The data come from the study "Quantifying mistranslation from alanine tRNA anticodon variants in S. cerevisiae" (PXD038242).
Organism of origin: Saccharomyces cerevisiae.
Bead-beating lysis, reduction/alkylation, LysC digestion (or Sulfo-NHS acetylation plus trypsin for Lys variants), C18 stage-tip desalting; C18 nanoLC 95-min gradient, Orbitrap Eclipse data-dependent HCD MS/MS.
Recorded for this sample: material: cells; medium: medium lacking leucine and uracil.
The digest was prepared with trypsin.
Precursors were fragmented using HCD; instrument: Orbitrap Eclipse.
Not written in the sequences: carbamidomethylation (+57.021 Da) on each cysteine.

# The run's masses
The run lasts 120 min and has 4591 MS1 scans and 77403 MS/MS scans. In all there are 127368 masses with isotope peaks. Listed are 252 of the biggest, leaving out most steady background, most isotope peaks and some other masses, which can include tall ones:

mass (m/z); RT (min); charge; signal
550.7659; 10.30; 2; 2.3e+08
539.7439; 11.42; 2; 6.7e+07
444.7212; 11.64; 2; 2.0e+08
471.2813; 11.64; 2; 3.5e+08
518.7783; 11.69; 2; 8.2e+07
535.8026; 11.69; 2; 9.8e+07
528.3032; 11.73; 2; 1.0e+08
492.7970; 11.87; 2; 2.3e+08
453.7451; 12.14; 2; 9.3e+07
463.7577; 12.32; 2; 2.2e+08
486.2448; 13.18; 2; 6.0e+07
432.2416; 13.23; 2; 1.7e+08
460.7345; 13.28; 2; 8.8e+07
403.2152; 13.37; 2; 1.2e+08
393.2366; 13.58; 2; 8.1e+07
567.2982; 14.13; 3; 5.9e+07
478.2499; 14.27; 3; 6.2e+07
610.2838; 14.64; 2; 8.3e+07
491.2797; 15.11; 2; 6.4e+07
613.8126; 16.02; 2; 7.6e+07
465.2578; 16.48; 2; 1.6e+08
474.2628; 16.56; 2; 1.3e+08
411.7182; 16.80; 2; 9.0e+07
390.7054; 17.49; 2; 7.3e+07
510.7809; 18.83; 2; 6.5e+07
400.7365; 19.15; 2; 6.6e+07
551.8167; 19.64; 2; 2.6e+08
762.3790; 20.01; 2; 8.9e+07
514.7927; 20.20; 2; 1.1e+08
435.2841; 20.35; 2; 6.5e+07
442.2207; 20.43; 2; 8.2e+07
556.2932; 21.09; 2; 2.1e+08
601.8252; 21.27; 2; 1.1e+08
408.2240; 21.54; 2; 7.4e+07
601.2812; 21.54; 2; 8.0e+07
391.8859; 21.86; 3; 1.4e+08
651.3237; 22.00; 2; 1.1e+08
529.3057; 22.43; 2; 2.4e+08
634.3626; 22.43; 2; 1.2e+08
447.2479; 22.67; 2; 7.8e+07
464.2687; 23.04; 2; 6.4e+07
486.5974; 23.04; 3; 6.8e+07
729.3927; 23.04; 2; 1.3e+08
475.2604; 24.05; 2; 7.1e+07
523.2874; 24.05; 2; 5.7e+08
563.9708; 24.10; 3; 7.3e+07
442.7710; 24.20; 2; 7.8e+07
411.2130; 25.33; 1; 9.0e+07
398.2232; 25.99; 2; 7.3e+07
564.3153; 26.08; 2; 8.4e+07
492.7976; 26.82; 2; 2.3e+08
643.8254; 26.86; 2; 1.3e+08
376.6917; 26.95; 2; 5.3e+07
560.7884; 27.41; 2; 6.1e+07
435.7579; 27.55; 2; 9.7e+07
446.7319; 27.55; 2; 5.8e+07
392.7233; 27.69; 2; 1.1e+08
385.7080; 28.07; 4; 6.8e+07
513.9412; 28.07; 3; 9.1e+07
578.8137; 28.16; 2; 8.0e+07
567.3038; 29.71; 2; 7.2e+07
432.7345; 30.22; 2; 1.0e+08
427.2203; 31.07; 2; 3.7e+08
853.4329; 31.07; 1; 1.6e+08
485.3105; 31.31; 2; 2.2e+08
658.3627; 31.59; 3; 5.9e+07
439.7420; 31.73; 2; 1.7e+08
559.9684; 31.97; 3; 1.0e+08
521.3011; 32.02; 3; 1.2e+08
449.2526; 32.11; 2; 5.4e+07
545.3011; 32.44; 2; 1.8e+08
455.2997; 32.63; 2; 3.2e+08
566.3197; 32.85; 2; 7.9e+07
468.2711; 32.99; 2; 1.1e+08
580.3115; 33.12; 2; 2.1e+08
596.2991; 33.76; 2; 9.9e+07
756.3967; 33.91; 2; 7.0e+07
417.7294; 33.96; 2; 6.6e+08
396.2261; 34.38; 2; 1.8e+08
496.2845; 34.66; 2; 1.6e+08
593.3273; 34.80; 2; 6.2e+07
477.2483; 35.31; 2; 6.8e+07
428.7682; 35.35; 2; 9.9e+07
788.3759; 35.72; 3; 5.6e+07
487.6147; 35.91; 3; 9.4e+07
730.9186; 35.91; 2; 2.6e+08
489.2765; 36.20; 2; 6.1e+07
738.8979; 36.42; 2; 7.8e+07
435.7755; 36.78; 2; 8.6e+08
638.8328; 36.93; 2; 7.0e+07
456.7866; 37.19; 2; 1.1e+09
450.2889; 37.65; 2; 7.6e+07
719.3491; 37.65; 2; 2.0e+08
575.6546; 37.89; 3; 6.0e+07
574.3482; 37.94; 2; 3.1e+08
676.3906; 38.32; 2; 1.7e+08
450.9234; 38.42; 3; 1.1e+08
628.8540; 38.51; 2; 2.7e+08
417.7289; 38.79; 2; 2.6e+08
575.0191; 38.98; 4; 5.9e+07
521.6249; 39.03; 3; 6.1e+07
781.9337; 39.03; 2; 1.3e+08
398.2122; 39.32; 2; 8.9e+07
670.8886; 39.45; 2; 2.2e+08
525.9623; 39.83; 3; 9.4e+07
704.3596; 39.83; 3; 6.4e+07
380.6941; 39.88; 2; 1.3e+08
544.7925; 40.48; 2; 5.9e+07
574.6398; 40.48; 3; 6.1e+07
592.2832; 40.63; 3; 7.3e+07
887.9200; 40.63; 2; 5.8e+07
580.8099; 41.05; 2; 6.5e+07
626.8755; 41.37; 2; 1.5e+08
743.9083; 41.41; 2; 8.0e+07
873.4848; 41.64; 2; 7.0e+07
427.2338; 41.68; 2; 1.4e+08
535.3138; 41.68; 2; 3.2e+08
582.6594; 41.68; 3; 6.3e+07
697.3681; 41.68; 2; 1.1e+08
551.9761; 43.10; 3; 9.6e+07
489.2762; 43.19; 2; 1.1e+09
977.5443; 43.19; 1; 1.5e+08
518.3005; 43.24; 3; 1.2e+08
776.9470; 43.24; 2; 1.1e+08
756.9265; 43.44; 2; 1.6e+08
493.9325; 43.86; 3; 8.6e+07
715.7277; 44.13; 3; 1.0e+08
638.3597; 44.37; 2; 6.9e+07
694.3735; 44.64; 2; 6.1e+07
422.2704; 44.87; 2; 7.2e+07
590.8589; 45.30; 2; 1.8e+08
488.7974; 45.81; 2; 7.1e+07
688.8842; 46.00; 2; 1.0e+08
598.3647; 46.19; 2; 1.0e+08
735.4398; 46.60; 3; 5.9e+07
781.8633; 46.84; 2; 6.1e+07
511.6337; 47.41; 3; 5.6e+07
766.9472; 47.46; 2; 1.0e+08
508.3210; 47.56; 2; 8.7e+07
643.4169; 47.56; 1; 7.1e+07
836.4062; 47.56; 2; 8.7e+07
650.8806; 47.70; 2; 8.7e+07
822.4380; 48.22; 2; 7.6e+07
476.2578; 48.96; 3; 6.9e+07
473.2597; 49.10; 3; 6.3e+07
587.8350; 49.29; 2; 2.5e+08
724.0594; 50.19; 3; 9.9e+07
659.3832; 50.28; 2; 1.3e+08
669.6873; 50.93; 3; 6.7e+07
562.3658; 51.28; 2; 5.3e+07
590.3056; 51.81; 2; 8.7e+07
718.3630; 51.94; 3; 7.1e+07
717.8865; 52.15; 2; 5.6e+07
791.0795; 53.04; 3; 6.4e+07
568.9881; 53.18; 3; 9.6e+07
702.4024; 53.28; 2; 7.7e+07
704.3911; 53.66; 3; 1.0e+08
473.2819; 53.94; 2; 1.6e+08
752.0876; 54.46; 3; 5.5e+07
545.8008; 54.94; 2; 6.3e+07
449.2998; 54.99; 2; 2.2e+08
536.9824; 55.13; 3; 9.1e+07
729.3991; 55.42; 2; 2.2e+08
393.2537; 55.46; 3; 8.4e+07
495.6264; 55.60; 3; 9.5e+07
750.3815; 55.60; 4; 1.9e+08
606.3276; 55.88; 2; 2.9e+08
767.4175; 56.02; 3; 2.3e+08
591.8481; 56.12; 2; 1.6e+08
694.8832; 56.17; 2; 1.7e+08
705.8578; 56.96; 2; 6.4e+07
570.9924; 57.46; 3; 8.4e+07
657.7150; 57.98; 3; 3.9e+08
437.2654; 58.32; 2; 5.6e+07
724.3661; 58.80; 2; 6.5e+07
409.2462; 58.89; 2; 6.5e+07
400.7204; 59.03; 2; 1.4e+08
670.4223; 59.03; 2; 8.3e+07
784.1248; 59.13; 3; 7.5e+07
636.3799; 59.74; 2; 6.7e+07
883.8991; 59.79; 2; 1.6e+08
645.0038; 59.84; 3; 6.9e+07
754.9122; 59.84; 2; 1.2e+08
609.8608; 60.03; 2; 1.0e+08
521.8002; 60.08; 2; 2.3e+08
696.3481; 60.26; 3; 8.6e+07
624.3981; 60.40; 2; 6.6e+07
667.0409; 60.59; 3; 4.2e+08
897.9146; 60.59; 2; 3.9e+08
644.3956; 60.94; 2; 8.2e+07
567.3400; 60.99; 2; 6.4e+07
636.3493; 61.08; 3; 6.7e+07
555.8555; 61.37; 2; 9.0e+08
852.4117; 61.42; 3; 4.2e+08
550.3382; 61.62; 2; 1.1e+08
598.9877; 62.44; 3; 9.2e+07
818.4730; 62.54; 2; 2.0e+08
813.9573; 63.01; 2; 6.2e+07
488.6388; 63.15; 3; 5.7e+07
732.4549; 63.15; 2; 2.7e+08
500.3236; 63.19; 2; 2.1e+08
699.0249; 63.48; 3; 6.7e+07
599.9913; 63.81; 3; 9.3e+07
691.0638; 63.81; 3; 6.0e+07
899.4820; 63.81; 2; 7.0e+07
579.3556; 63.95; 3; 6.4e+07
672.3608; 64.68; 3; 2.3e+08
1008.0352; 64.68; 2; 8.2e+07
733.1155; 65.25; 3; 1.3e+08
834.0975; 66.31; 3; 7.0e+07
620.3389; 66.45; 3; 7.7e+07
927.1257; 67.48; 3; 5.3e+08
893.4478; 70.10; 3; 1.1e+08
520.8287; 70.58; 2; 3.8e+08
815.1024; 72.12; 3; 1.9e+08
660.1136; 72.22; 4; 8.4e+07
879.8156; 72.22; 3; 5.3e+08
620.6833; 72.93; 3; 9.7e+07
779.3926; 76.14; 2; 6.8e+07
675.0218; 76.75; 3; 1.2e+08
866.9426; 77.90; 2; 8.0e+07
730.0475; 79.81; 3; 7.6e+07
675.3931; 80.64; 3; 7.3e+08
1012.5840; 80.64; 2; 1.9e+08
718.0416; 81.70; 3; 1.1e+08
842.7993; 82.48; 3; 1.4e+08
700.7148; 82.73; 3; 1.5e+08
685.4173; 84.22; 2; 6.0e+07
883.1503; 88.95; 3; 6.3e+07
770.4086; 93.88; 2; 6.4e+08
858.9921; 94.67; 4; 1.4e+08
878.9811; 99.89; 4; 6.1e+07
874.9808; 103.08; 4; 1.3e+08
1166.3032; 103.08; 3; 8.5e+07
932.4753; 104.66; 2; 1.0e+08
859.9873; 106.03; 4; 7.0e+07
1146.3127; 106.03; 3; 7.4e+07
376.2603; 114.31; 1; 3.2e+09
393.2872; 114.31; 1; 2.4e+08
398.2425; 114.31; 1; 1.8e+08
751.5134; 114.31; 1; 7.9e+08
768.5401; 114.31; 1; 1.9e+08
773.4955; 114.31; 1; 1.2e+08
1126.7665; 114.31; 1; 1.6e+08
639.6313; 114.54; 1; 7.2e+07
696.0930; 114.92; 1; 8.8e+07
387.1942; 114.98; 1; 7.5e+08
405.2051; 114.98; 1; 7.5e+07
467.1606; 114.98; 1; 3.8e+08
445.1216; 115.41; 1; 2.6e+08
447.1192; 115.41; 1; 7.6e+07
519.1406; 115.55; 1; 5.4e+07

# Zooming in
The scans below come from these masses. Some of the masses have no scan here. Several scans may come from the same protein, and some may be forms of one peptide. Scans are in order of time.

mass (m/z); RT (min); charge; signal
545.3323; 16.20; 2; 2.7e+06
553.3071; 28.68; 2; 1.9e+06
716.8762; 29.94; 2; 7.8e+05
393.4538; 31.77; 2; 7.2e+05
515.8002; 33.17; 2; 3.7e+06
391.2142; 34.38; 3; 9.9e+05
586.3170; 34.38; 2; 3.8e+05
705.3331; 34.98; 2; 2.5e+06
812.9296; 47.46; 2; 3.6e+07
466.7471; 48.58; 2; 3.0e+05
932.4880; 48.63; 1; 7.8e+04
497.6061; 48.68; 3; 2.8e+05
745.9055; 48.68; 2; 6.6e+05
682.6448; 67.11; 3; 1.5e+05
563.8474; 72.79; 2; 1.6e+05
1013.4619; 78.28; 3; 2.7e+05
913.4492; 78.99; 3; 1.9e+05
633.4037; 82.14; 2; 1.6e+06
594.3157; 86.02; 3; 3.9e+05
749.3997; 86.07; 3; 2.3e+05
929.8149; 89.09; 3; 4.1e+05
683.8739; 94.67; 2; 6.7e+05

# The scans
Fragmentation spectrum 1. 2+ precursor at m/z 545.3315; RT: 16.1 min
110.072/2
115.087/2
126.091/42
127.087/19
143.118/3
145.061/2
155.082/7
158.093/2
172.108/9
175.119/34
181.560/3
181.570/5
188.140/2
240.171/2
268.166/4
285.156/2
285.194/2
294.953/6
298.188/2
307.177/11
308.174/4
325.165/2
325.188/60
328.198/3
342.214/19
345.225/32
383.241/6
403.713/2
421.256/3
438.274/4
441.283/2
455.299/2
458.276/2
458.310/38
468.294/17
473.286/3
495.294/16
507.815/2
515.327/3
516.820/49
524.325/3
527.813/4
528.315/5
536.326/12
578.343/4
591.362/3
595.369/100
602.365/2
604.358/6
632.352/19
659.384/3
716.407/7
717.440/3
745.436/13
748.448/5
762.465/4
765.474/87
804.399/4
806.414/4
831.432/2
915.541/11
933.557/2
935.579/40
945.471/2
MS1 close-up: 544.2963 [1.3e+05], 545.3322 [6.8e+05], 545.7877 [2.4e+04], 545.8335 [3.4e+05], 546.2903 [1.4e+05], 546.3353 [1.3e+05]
Top hit: not identified

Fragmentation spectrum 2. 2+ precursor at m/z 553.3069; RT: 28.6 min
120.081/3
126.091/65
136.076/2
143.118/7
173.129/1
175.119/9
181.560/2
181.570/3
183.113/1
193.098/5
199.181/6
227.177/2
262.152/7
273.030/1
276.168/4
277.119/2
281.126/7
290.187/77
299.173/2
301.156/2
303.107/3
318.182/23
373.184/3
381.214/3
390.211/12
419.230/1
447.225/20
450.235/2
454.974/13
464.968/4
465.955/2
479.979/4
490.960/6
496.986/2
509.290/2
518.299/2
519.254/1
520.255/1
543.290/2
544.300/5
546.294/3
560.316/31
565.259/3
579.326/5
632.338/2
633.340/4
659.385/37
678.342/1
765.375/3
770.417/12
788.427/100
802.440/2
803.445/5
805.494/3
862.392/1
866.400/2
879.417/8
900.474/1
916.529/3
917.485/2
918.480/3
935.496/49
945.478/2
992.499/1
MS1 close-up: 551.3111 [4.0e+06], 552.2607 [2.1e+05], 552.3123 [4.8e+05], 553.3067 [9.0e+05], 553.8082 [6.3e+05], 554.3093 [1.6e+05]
Top hit: K(ac)FEVK(ac)QSR, probability 90%
Explained peaks: 120.081 imm(F); 126.091 imm(K(ac)-NH3); 143.118 a1; 175.119 y1; 262.152 y2; 277.119 internal FE; 290.187 a2; 299.173 internal K(ac)Q; 301.156 b2-NH3; 318.182 b2; 373.184 y3-NH3; 390.211 y3; 419.230 a3; 447.225 b3; 518.299 a4; 543.290 y4-NH3; 544.300 p-H2O++; 546.294 b4; 560.316 y4; 659.385 y5; 770.417 y6-H2O; 788.427 y6; 917.485 y7-H2O; 935.496 y7

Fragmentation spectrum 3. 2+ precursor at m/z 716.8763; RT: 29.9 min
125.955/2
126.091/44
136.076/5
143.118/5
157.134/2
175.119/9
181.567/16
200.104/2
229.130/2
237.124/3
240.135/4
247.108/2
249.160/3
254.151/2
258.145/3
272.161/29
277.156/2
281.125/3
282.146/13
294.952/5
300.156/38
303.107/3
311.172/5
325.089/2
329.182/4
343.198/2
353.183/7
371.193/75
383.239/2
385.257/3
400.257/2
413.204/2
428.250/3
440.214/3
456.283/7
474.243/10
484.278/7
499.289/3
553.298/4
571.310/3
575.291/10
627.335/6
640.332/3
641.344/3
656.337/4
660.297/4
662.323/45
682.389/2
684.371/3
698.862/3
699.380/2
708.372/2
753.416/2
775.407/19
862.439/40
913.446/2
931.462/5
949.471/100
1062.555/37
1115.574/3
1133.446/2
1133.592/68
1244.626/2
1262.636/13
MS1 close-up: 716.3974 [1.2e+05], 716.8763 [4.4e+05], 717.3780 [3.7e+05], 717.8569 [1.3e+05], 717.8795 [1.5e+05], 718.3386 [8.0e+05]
Top hit: K(ac)EALSSISTGNQR, probability 99%
Explained peaks: 126.091 imm(K(ac)-NH3); 143.118 a1; 175.119 y1; 272.161 a2; 282.146 b2-H2O; 300.156 b2; 343.198 a3; 353.183 b3-H2O; 371.193 b3; 456.283 a4; 474.243 y4; 484.278 b4; 553.298 b5-H2O; 571.310 b5; 575.291 y5; 640.332 b6-H2O; 662.323 y6; 753.416 b7-H2O; 775.407 y7; 862.439 y8; 931.462 y9-H2O; 949.471 y9; 1062.555 y10; 1115.574 y11-H2O; 1133.592 y11; 1244.626 y12-H2O; 1262.636 y12

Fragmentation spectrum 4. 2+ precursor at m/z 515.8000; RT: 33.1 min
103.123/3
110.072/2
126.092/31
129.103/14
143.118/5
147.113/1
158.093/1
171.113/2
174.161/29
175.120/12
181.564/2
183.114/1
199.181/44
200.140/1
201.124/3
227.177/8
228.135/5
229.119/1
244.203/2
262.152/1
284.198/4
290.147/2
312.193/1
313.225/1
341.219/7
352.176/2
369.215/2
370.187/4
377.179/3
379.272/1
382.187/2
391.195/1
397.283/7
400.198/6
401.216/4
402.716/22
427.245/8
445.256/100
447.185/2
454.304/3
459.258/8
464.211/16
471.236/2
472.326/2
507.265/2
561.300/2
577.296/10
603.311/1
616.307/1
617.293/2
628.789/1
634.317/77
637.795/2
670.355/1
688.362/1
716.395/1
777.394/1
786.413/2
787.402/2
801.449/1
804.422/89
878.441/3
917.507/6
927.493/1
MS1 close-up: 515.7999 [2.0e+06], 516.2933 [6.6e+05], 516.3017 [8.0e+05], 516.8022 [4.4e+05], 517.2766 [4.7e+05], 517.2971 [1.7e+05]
Top hit: LIK(ac)GLSSDR, probability 99%
Explained peaks: 126.092 imm(K(ac)-NH3); 143.118 imm(K(ac)); 158.093 y1-NH3; 171.113 internal GL; 175.120 y1; 183.114 internal LS-H2O; 199.181 a2; 200.140 internal K(ac)G-CO; 201.124 internal LS; 227.177 b2; 228.135 internal K(ac)G; 284.198 b5++; 290.147 y2; 341.219 internal IK(ac)G; 377.179 y3; 379.272 b3-H2O; 397.283 b3; 402.716 y7++; 447.185 y4-NH3; 454.304 b4; 459.258 y8++; 464.211 y4; 577.296 y5; 616.307 y6-H2O; 617.293 y6-NH3; 634.317 y6; 786.413 y7-H2O; 787.402 y7-NH3; 804.422 y7; 917.507 y8

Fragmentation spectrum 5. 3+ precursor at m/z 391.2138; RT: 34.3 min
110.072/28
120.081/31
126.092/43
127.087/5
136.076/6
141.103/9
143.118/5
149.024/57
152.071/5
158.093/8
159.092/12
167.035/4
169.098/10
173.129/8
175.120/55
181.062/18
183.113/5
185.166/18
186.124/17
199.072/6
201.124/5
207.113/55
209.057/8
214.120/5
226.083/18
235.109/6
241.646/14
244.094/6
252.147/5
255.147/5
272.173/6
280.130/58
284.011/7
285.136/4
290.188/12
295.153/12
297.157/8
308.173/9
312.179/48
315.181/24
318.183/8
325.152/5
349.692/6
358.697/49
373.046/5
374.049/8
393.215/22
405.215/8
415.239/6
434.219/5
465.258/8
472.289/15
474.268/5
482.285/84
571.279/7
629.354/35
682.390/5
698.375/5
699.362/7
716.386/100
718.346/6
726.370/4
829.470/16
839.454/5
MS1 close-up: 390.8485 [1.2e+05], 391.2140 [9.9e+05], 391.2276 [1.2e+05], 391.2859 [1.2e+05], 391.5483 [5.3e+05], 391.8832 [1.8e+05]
Top hit: ENVISFK(ac)HR, probability 99%
Explained peaks: 110.072 imm(H); 120.081 imm(F); 126.092 imm(K(ac)-NH3); 143.118 imm(K(ac)); 158.093 y1-NH3; 173.129 internal IS-CO; 175.120 y1; 183.113 internal IS-H2O; 186.124 internal NV-CO; 201.124 internal IS; 207.113 internal SF-CO; 214.120 internal NV; 226.083 b2-H2O; 235.109 internal SF; 241.646 y3++; 244.094 b2; 290.188 internal FK(ac)-CO; 295.153 y2-NH3; 308.173 internal K(ac)H; 312.179 y2; 315.181 y4++; 318.183 internal FK(ac); 325.152 b3-H2O; 349.692 y5-H2O++; 358.697 y5++; 405.215 internal SFK(ac); 415.239 y6++; 465.258 y3-NH3; 482.285 y3; 629.354 y4; 698.375 y5-H2O; 699.362 y5-NH3; 716.386 y5; 829.470 y6

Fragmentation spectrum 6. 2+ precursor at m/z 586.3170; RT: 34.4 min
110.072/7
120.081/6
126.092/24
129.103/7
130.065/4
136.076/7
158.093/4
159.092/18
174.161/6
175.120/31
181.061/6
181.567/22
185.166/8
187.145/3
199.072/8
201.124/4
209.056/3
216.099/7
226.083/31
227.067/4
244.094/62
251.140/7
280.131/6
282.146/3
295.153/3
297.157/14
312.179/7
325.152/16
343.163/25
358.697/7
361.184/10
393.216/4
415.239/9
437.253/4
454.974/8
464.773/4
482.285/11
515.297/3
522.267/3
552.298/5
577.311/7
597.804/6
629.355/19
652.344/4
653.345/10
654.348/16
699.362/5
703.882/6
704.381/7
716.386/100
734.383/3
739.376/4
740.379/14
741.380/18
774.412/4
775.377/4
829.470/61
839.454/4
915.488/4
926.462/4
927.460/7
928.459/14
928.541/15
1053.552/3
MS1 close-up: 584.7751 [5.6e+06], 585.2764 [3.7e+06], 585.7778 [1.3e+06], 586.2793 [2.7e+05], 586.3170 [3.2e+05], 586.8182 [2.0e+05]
The same neutral mass as scan 5, at another charge and at about the same time. Shared peaks include scan 5's y1, y2, y3, y4, y5, y5++, y6 and y6++.
Top hit: ENVISFK(ac)HR, probability 99%
Explained peaks: 110.072 imm(H); 120.081 imm(F); 126.092 imm(K(ac)-NH3); 158.093 y1-NH3; 175.120 y1; 201.124 internal IS; 216.099 a2; 226.083 b2-H2O; 227.067 b2-NH3; 244.094 b2; 295.153 y2-NH3; 312.179 y2; 325.152 b3-H2O; 343.163 b3; 358.697 y5++; 415.239 y6++; 464.773 y7++; 482.285 y3; 577.311 p-H2O++; 629.355 y4; 699.362 y5-NH3; 716.386 y5; 829.470 y6; 928.541 y7

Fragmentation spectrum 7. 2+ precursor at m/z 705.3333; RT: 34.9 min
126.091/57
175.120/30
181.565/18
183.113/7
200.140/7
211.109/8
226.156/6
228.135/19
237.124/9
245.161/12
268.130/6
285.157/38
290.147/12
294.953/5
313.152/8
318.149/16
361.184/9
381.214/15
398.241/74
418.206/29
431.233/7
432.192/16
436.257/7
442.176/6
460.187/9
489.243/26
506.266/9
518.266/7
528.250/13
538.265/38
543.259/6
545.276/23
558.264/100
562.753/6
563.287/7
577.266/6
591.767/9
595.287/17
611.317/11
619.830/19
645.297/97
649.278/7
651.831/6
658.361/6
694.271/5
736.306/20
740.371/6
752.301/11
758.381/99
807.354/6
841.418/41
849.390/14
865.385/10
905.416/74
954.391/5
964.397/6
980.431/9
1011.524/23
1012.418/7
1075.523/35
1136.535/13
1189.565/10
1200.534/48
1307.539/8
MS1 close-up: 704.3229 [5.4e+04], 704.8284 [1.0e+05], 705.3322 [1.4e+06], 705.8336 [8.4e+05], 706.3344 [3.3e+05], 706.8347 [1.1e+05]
Top hit: unassigned

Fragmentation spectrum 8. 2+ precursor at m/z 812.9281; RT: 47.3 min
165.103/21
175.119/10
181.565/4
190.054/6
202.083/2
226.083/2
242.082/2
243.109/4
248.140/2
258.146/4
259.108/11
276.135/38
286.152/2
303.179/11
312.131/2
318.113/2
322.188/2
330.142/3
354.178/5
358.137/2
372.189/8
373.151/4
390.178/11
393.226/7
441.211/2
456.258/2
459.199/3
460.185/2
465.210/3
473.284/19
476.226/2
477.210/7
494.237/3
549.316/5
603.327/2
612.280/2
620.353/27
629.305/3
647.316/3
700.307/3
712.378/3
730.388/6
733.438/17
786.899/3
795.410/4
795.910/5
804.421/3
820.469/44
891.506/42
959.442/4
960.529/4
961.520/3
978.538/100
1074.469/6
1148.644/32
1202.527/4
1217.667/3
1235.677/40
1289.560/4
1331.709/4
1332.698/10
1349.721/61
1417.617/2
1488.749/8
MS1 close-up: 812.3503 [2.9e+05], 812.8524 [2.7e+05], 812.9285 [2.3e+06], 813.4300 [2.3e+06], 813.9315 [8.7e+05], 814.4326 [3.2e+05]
Top hit: none found

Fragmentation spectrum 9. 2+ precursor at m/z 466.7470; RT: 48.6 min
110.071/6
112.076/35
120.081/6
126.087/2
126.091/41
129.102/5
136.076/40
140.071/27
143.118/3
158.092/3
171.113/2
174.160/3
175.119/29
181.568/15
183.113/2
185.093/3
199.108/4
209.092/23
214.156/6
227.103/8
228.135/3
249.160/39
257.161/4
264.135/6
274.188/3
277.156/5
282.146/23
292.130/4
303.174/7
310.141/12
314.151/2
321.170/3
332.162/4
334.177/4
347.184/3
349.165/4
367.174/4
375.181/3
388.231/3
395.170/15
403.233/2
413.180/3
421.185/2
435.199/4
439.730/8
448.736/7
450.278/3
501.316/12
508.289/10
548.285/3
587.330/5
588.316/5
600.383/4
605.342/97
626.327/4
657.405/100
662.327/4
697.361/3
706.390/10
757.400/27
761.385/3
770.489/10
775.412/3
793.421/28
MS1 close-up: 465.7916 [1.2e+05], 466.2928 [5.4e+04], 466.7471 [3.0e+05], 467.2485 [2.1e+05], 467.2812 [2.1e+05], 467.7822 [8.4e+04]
Top hit: (ac)-PSTPSFVR, probability 99%
Explained peaks: 112.076 a1; 120.081 imm(F); 140.071 b1; 158.092 y1-NH3; 175.119 y1; 185.093 internal PS; 199.108 a2; 209.092 b2-H2O; 227.103 b2; 257.161 y2-NH3; 274.188 y2; 303.174 y5++; 310.141 b3-H2O; 314.151 internal PSF-H2O; 332.162 internal PSF; 508.289 y4; 587.330 y5-H2O; 588.316 y5-NH3; 605.342 y5; 706.390 y6; 775.412 y7-H2O; 793.421 y7
Probable co-eluting peptide: YIGVLNVR (2+, m/z 467.28): 277.156 b2; 334.177 b3; 388.231 y3; 501.316 y4; 600.383 y5; 657.405 y6; 770.489 y7

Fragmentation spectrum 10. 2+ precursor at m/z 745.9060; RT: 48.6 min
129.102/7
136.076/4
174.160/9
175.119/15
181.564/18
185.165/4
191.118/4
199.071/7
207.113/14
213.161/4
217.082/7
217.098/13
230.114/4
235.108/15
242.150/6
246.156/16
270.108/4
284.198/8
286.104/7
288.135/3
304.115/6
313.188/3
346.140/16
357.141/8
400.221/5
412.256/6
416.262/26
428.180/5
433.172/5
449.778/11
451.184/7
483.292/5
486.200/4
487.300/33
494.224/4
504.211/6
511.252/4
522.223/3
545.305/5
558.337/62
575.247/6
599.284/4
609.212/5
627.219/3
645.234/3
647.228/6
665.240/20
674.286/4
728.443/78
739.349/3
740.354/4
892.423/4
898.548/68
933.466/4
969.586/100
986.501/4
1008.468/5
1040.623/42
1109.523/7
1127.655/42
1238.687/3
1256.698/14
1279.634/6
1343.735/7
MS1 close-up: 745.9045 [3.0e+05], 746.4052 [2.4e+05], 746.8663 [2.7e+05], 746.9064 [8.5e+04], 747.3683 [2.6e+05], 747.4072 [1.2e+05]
Top hit: FSESAAK(ac)K(ac)AAGLAR, probability 90%
Explained peaks: 175.119 y1; 199.071 internal SE-H2O; 207.113 a2; 217.082 internal SE; 217.098 b2-H2O; 230.114 internal SAA; 235.108 b2; 242.150 internal AK(ac); 246.156 y2; 286.104 internal SES-H2O; 304.115 internal SES; 313.188 internal AAK(ac); 346.140 b3-H2O; 400.221 internal SAAK(ac); 412.256 internal AK(ac)K(ac); 416.262 y4; 433.172 b4-H2O; 449.778 y8++; 451.184 b4; 483.292 internal AAK(ac)K(ac); 487.300 y5; 494.224 a5; 504.211 b5-H2O; 522.223 b5; 558.337 y6; 575.247 b6-H2O; 728.443 y7; 898.548 y8; 933.466 b8; 969.586 y9; 986.501 b9-H2O; 1040.623 y10; 1127.655 y11; 1238.687 y12-H2O; 1256.698 y12; 1343.735 y13

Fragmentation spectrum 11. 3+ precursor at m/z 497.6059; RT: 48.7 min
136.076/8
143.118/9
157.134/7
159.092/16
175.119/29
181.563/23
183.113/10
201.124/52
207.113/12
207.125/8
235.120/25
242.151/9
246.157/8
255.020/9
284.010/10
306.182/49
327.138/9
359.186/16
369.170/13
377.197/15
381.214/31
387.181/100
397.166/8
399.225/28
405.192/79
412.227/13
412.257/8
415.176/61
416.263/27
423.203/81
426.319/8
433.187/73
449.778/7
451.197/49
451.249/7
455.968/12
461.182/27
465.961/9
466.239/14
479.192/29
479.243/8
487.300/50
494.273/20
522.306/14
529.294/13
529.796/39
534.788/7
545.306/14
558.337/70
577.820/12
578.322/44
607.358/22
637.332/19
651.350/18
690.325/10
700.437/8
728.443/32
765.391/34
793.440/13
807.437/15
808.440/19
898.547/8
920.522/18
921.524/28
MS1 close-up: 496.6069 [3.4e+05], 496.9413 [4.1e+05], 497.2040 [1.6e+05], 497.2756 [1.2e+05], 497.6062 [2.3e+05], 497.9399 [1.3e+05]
Same neutral mass as scan 10, at another charge and at about the same time. The peaks in common include scan 10's y1, y2, y4, y5, y6, y7, y8 and y8++.
Top hit: FSESAAK(ac)K(ac)AAGLAR, probability 90%
Explained peaks: 143.118 imm(K(ac)); 175.119 y1; 207.113 a2; 246.157 y2; 416.263 y4; 449.778 y8++; 487.300 y5; 558.337 y6; 728.443 y7; 898.547 y8

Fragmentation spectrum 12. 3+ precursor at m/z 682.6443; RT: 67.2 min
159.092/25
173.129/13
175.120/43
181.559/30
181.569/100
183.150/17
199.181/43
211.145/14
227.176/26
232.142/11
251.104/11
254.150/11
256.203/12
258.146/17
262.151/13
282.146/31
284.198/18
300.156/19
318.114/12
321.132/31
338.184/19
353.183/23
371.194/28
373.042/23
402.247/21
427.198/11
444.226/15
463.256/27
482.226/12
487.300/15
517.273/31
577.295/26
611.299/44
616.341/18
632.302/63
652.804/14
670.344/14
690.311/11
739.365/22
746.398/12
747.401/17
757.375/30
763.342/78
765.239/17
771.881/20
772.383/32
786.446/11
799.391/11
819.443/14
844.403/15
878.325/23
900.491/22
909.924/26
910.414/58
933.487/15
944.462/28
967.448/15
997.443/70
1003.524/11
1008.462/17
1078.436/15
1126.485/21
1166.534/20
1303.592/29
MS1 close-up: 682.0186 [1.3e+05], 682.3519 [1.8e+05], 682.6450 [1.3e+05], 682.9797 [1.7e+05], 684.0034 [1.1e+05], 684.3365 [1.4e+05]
Top hit: EK(ac)AEK(ac)SYESFMDDLNR, probability 85%
Explained peaks: 175.120 y1; 282.146 b2-H2O; 300.156 b2; 353.183 b3-H2O; 371.194 b3; 402.247 y3; 482.226 b4-H2O; 517.273 y4; 632.302 y5; 670.344 b5; 739.365 b6-H2O; 757.375 b6; 763.342 y6; 910.414 y7; 997.443 y8; 1126.485 y9

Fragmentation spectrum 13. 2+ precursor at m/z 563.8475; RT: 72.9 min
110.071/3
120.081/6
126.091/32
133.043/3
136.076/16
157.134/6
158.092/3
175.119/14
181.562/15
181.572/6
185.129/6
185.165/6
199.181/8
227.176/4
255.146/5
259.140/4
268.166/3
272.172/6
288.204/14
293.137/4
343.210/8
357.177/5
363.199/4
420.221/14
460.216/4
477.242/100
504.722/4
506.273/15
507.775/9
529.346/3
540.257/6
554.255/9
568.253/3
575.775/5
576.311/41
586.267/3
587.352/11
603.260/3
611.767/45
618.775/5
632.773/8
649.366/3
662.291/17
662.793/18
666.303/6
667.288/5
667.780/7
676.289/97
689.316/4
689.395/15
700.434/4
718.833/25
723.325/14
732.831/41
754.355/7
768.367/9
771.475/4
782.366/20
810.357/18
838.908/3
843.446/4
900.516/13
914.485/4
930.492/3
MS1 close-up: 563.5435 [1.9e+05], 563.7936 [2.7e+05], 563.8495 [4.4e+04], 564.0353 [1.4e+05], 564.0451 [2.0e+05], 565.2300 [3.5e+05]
Top hit: IIEELLAGIR, probability 90%
Explained peaks: 158.092 y1-NH3; 175.119 y1; 199.181 a2; 227.176 b2; 288.204 y2; 529.346 y5; 771.475 y7; 900.516 y8

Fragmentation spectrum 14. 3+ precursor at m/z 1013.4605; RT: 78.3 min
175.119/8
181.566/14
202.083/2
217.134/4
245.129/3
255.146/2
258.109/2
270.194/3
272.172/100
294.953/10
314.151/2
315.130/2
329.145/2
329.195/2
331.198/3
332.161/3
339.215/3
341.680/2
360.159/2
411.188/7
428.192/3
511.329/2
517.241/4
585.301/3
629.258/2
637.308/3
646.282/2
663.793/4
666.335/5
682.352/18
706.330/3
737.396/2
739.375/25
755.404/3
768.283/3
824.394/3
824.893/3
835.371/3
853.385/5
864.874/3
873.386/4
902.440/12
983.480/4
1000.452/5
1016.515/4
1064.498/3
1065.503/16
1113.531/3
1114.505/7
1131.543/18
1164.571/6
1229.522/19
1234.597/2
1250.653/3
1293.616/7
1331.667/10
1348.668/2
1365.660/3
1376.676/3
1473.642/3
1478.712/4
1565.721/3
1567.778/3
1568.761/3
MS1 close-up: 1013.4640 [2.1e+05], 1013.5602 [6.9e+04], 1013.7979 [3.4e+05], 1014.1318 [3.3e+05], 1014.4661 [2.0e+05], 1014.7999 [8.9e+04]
Top hit: RLS(ph)SLSEFNDPFSNAEVYYGPPTDPR, probability 70%; or RLSS(ph)LSEFNDPFSNAEVYYGPPTDPR, probability 30%
Explained peaks under the best match: 175.119 y1; 202.083 internal SN; 217.134 internal PF-CO; 245.129 internal PF; 255.146 y2-NH3; 270.194 b2; 272.172 y2; 314.151 internal PFS-H2O; 315.130 internal NAE; 332.161 internal PFS; 339.215 b3-H3PO4; 341.680 y6++; 360.159 internal DPF; 411.188 internal PPTD; 517.241 internal PFSNA; 585.301 y5; 637.308 b5; 646.282 internal PFSNAE; 663.793 b11++; 682.352 y6; 706.330 b6-H2O; 739.375 y7; 755.404 b7-H3PO4; 824.394 b15-H3PO4++; 824.893 b15-H3PO4++ isotope; 835.371 b7-H2O; 853.385 b7; 864.874 b15-NH3++; 873.386 b15++; 902.440 y8; 1000.452 b8; 1016.515 b9-H3PO4; 1065.503 y9; 1114.505 b9; 1131.543 b10-H3PO4; 1164.571 y10; 1229.522 b10; 1293.616 y11; 1473.642 b12; 1565.721 y14

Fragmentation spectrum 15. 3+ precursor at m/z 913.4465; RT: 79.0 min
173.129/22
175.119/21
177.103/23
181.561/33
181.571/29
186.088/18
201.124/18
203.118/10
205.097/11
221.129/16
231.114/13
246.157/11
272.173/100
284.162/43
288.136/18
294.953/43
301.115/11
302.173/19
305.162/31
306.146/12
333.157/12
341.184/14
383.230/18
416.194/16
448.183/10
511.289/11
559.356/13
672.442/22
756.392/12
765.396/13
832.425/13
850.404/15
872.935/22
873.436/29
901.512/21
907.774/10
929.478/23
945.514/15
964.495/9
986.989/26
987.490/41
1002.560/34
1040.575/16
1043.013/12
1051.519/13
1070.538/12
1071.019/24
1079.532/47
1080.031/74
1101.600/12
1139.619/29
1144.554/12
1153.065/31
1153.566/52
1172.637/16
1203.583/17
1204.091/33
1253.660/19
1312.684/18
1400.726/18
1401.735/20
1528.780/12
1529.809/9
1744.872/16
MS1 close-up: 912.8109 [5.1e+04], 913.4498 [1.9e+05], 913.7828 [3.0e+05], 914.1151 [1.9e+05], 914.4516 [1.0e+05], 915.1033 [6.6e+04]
Top hit: GAGFTFGQDISEQFNHTNDLSLIAR, probability 99%
Explained peaks: 175.119 y1; 186.088 b3; 246.157 y2; 288.136 internal GFT-H2O; 301.115 internal GQD; 305.162 a4; 306.146 internal GFT; 333.157 b4; 416.194 b5-H2O; 448.183 internal FGQD; 559.356 y5; 672.442 y6; 756.392 y13-NH3++; 872.935 y15++; 873.436 y15++ isotope; 901.512 y8; 907.774 p-NH3+++; 929.478 y16++; 986.989 y17++; 987.490 y17++ isotope; 1002.560 y9; 1071.019 y19-NH3++; 1079.532 y19++; 1080.031 y19++ isotope; 1139.619 y10; 1144.554 y20-NH3++; 1153.065 y20++; 1153.566 y20++ isotope; 1203.583 y21++; 1204.091 y21++ isotope; 1253.660 y11; 1400.726 y12; 1401.735 y12 isotope; 1528.780 y13; 1744.872 y15

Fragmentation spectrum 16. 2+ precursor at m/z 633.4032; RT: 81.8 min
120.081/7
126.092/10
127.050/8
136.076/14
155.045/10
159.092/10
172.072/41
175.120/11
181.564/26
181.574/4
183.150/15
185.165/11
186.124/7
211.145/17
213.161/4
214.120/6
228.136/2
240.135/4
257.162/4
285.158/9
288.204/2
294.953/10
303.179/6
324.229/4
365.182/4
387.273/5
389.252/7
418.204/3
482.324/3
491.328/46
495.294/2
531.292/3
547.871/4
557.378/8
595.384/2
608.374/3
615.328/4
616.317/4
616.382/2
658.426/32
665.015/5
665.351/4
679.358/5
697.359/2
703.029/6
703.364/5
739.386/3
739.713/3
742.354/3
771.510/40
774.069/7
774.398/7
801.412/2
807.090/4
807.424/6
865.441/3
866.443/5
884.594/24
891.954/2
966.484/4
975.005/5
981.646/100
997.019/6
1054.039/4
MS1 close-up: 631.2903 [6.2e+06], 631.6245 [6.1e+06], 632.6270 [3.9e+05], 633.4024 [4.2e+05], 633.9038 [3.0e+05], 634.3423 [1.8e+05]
Top hit: GNLPLLTK(ac)VLR, probability 99%
Explained peaks: 126.092 imm(K(ac)-NH3); 155.045 b2-NH3; 172.072 b2; 175.120 y1; 183.150 internal LP-CO; 185.165 internal VL-CO; 211.145 internal LP; 213.161 internal VL; 228.136 internal NL; 257.162 a3; 285.158 b3; 288.204 y2; 324.229 internal LPL; 365.182 b4-NH3; 387.273 y3; 482.324 y8-H2O++; 491.328 y8++; 495.294 b5; 547.871 y9++; 557.378 y4; 595.384 internal PLLTK(ac); 608.374 b6; 658.426 y5; 771.510 y6; 884.594 y7; 981.646 y8

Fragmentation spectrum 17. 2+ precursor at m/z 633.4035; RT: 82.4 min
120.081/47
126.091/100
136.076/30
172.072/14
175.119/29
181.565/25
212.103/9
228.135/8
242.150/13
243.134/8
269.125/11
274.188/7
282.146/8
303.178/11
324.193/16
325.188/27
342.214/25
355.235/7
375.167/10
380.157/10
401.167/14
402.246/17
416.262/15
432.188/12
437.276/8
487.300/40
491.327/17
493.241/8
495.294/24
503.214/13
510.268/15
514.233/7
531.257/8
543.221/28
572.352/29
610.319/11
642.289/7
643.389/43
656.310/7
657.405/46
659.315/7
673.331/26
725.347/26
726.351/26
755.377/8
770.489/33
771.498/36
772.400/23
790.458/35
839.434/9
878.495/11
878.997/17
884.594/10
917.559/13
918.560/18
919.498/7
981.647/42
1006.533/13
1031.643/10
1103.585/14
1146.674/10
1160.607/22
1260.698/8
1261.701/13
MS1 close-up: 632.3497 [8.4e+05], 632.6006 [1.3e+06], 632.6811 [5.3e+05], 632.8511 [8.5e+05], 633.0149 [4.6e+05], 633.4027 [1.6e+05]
Same precursor as scan 16. The peaks in common include that scan's b2, b5, y1, y7, y8 and y8++.
Top hit: GNLPLLTK(ac)VLR, probability 90%
Explained peaks: 126.091 imm(K(ac)-NH3); 172.072 b2; 175.119 y1; 491.327 y8++; 495.294 b5; 884.594 y7; 981.647 y8

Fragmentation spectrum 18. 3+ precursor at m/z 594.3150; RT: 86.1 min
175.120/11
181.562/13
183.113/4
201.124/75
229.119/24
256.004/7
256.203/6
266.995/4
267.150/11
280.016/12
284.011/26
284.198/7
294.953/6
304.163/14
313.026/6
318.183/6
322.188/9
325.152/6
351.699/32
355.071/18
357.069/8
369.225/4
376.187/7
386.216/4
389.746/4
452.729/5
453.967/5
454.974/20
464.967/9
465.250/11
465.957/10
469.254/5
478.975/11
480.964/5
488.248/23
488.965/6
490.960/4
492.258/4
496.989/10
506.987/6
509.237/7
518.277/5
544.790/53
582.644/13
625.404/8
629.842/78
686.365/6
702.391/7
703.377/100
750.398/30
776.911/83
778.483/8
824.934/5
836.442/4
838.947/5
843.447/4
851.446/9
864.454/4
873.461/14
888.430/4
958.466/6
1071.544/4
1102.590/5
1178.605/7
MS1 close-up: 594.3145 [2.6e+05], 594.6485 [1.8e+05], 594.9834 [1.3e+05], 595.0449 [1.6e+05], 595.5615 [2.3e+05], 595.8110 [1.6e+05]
Top hit: DLFFK(ac)LASDLREER, probability 99%
Explained peaks: 175.120 y1; 201.124 a2; 229.119 b2; 256.203 internal K(ac)L-CO; 284.198 internal K(ac)L; 304.163 y2; 318.183 internal FK(ac); 351.699 y5++; 376.187 b3; 452.729 y7++; 465.250 internal FFK(ac); 469.254 y11+++; 488.248 y8++; 518.277 y12+++; 544.790 y9++; 629.842 y10++; 702.391 y5; 703.377 y11++; 776.911 y12++; 824.934 y13-NH3++; 958.466 y8-NH3; 1071.544 y9-NH3

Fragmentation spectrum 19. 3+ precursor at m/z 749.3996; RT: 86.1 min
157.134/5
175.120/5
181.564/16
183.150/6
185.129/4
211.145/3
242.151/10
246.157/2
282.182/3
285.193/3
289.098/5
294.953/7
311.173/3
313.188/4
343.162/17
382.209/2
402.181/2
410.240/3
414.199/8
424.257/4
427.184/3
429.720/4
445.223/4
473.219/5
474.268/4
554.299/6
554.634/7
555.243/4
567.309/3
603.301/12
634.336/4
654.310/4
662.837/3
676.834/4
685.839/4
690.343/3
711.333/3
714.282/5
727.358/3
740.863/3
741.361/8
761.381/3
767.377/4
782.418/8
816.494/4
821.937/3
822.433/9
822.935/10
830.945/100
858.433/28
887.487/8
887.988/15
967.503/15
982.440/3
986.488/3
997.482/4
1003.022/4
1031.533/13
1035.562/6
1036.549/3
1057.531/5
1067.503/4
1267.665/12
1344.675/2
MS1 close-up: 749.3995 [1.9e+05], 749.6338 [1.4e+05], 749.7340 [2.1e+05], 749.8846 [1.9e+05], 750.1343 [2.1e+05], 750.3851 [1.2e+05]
Top hit: ALGACIPPISFFSSLRPQER, probability 90%
Explained peaks: 157.134 a2; 175.120 y1; 183.150 internal IP-CO; 185.129 b2; 211.145 internal IP; 242.151 b3; 285.193 a4; 289.098 internal GAC; 313.188 b4; 402.181 internal LGAC; 445.223 a5; 473.219 b5; 782.418 y13++; 821.937 y14-H2O++; 822.433 y14-NH3++; 822.935 y14-NH3++ isotope; 830.945 y14++; 887.487 y15++; 887.988 y15++ isotope; 967.503 y16++; 1003.022 y17++; 1031.533 y18++

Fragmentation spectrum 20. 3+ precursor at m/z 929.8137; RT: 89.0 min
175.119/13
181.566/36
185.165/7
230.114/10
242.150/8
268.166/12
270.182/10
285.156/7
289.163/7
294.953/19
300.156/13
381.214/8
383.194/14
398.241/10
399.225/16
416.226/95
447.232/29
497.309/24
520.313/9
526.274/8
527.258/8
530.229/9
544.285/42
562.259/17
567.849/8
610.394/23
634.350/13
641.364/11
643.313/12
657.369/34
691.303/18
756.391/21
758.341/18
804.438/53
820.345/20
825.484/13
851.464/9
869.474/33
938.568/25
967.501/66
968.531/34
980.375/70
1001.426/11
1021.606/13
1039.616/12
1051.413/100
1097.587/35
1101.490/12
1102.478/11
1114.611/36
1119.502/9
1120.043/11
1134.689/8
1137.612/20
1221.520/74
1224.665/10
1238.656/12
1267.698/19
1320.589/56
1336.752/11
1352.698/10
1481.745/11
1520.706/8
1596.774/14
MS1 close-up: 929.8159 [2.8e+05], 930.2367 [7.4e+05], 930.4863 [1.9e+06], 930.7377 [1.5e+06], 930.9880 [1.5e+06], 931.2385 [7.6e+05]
Top hit: VLNK(ac)ISQLTLDSIVK(ac)ACEEDSANR, probability 85%
Explained peaks: 175.119 y1; 185.165 a2; 289.163 y2; 398.241 internal LNK(ac); 447.232 y4; 497.309 b4; 520.313 b9++; 562.259 y5; 567.849 b10-H2O++; 610.394 b5; 691.303 y6; 820.345 y7; 825.484 b7; 938.568 b8; 980.375 y8; 1021.606 b9-H2O; 1039.616 b9; 1051.413 y9; 1134.689 b10-H2O; 1221.520 y10; 1320.589 y11; 1336.752 b12-H2O; 1520.706 y13

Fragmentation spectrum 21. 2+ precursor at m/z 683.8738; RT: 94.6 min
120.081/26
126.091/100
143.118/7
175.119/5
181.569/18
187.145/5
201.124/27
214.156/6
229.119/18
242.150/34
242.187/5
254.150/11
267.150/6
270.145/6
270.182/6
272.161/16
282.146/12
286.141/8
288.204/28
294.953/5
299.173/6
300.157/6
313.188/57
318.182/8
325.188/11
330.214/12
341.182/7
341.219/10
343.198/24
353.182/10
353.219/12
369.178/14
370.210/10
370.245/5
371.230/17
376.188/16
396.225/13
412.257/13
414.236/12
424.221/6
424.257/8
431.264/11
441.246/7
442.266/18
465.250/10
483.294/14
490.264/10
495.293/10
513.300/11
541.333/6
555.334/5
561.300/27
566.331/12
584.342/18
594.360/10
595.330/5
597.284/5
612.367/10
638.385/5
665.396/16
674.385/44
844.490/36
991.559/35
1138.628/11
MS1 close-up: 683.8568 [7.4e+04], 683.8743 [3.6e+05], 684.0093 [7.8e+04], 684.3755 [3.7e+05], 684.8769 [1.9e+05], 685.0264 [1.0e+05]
Against scan 18, the neutral mass is about 414.19 Da lighter. The peaks in common include scan 18's b2, b3 and y1. Moved by the same mass: scan 18's y5 to 288.204 (y2 here).
Top hit: DLFFK(ac)LASDLR, probability 99%
Explained peaks: 120.081 imm(F); 126.091 imm(K(ac)-NH3); 143.118 imm(K(ac)); 175.119 y1; 201.124 a2; 229.119 b2; 254.150 internal LAS-H2O; 272.161 internal LAS; 288.204 y2; 376.188 b3; 414.236 y7-NH3++; 431.264 internal FK(ac)L; 442.266 internal K(ac)LAS; 465.250 internal FFK(ac); 490.264 y4; 561.300 y5; 674.385 y6; 844.490 y7; 991.559 y8; 1138.628 y9

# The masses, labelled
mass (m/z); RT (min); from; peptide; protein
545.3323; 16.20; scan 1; not assigned; -
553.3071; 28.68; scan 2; K(ac)FEVK(ac)QSR; POL5
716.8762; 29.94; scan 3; K(ac)EALSSISTGNQR; POL5
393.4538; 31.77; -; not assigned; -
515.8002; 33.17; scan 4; LIK(ac)GLSSDR; POL5
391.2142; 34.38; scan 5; ENVISFK(ac)HR; POL5
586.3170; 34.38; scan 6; ENVISFK(ac)HR; POL5
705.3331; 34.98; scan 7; not assigned; -
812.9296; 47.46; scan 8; not assigned; -
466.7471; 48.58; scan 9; (ac)-PSTPSFVR; APN1
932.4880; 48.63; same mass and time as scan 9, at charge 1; (ac)-PSTPSFVR; APN1
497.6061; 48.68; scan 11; FSESAAK(ac)K(ac)AAGLAR; LSO2
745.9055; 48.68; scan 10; FSESAAK(ac)K(ac)AAGLAR; LSO2
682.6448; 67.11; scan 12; EK(ac)AEK(ac)SYESFMDDLNR; APN1
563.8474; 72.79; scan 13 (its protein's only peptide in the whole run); IIEELLAGIR; BIT61 (rests on one peptide)
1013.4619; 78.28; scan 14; RLS(ph)SLSEFNDPFSNAEVYYGPPTDPR (site uncertain); NTH1
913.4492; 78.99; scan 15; GAGFTFGQDISEQFNHTNDLSLIAR; PPH22
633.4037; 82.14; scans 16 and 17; GNLPLLTK(ac)VLR; POL5
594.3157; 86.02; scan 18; DLFFK(ac)LASDLREER; POL5
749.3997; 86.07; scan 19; ALGACIPPISFFSSLRPQER; NTH1
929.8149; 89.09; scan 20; VLNK(ac)ISQLTLDSIVK(ac)ACEEDSANR; POL5
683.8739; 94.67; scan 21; DLFFK(ac)LASDLR; POL5

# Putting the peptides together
- Scans 2, 3, 4, 5, 6, 16, 17, 18, 20 and 21: 8 peptides of rDNA transcriptional regulator POL5 (POL5, P39985). These scans cover residues 8-21, 51-59, 251-261, 391-414 and 821-850 of its 1022 residues.
- Scans 9 and 12: 2 peptides of Apurinic-apyrimidinic endonuclease 1 (APN1, P22936). These scans cover residues 2-9 and 96-111 of its 367 residues.
- Scans 14 and 19: 2 peptides of Cytosolic neutral trehalase (NTH1, P32356). These scans cover residues 18-43 and 727-746 of its 751 residues.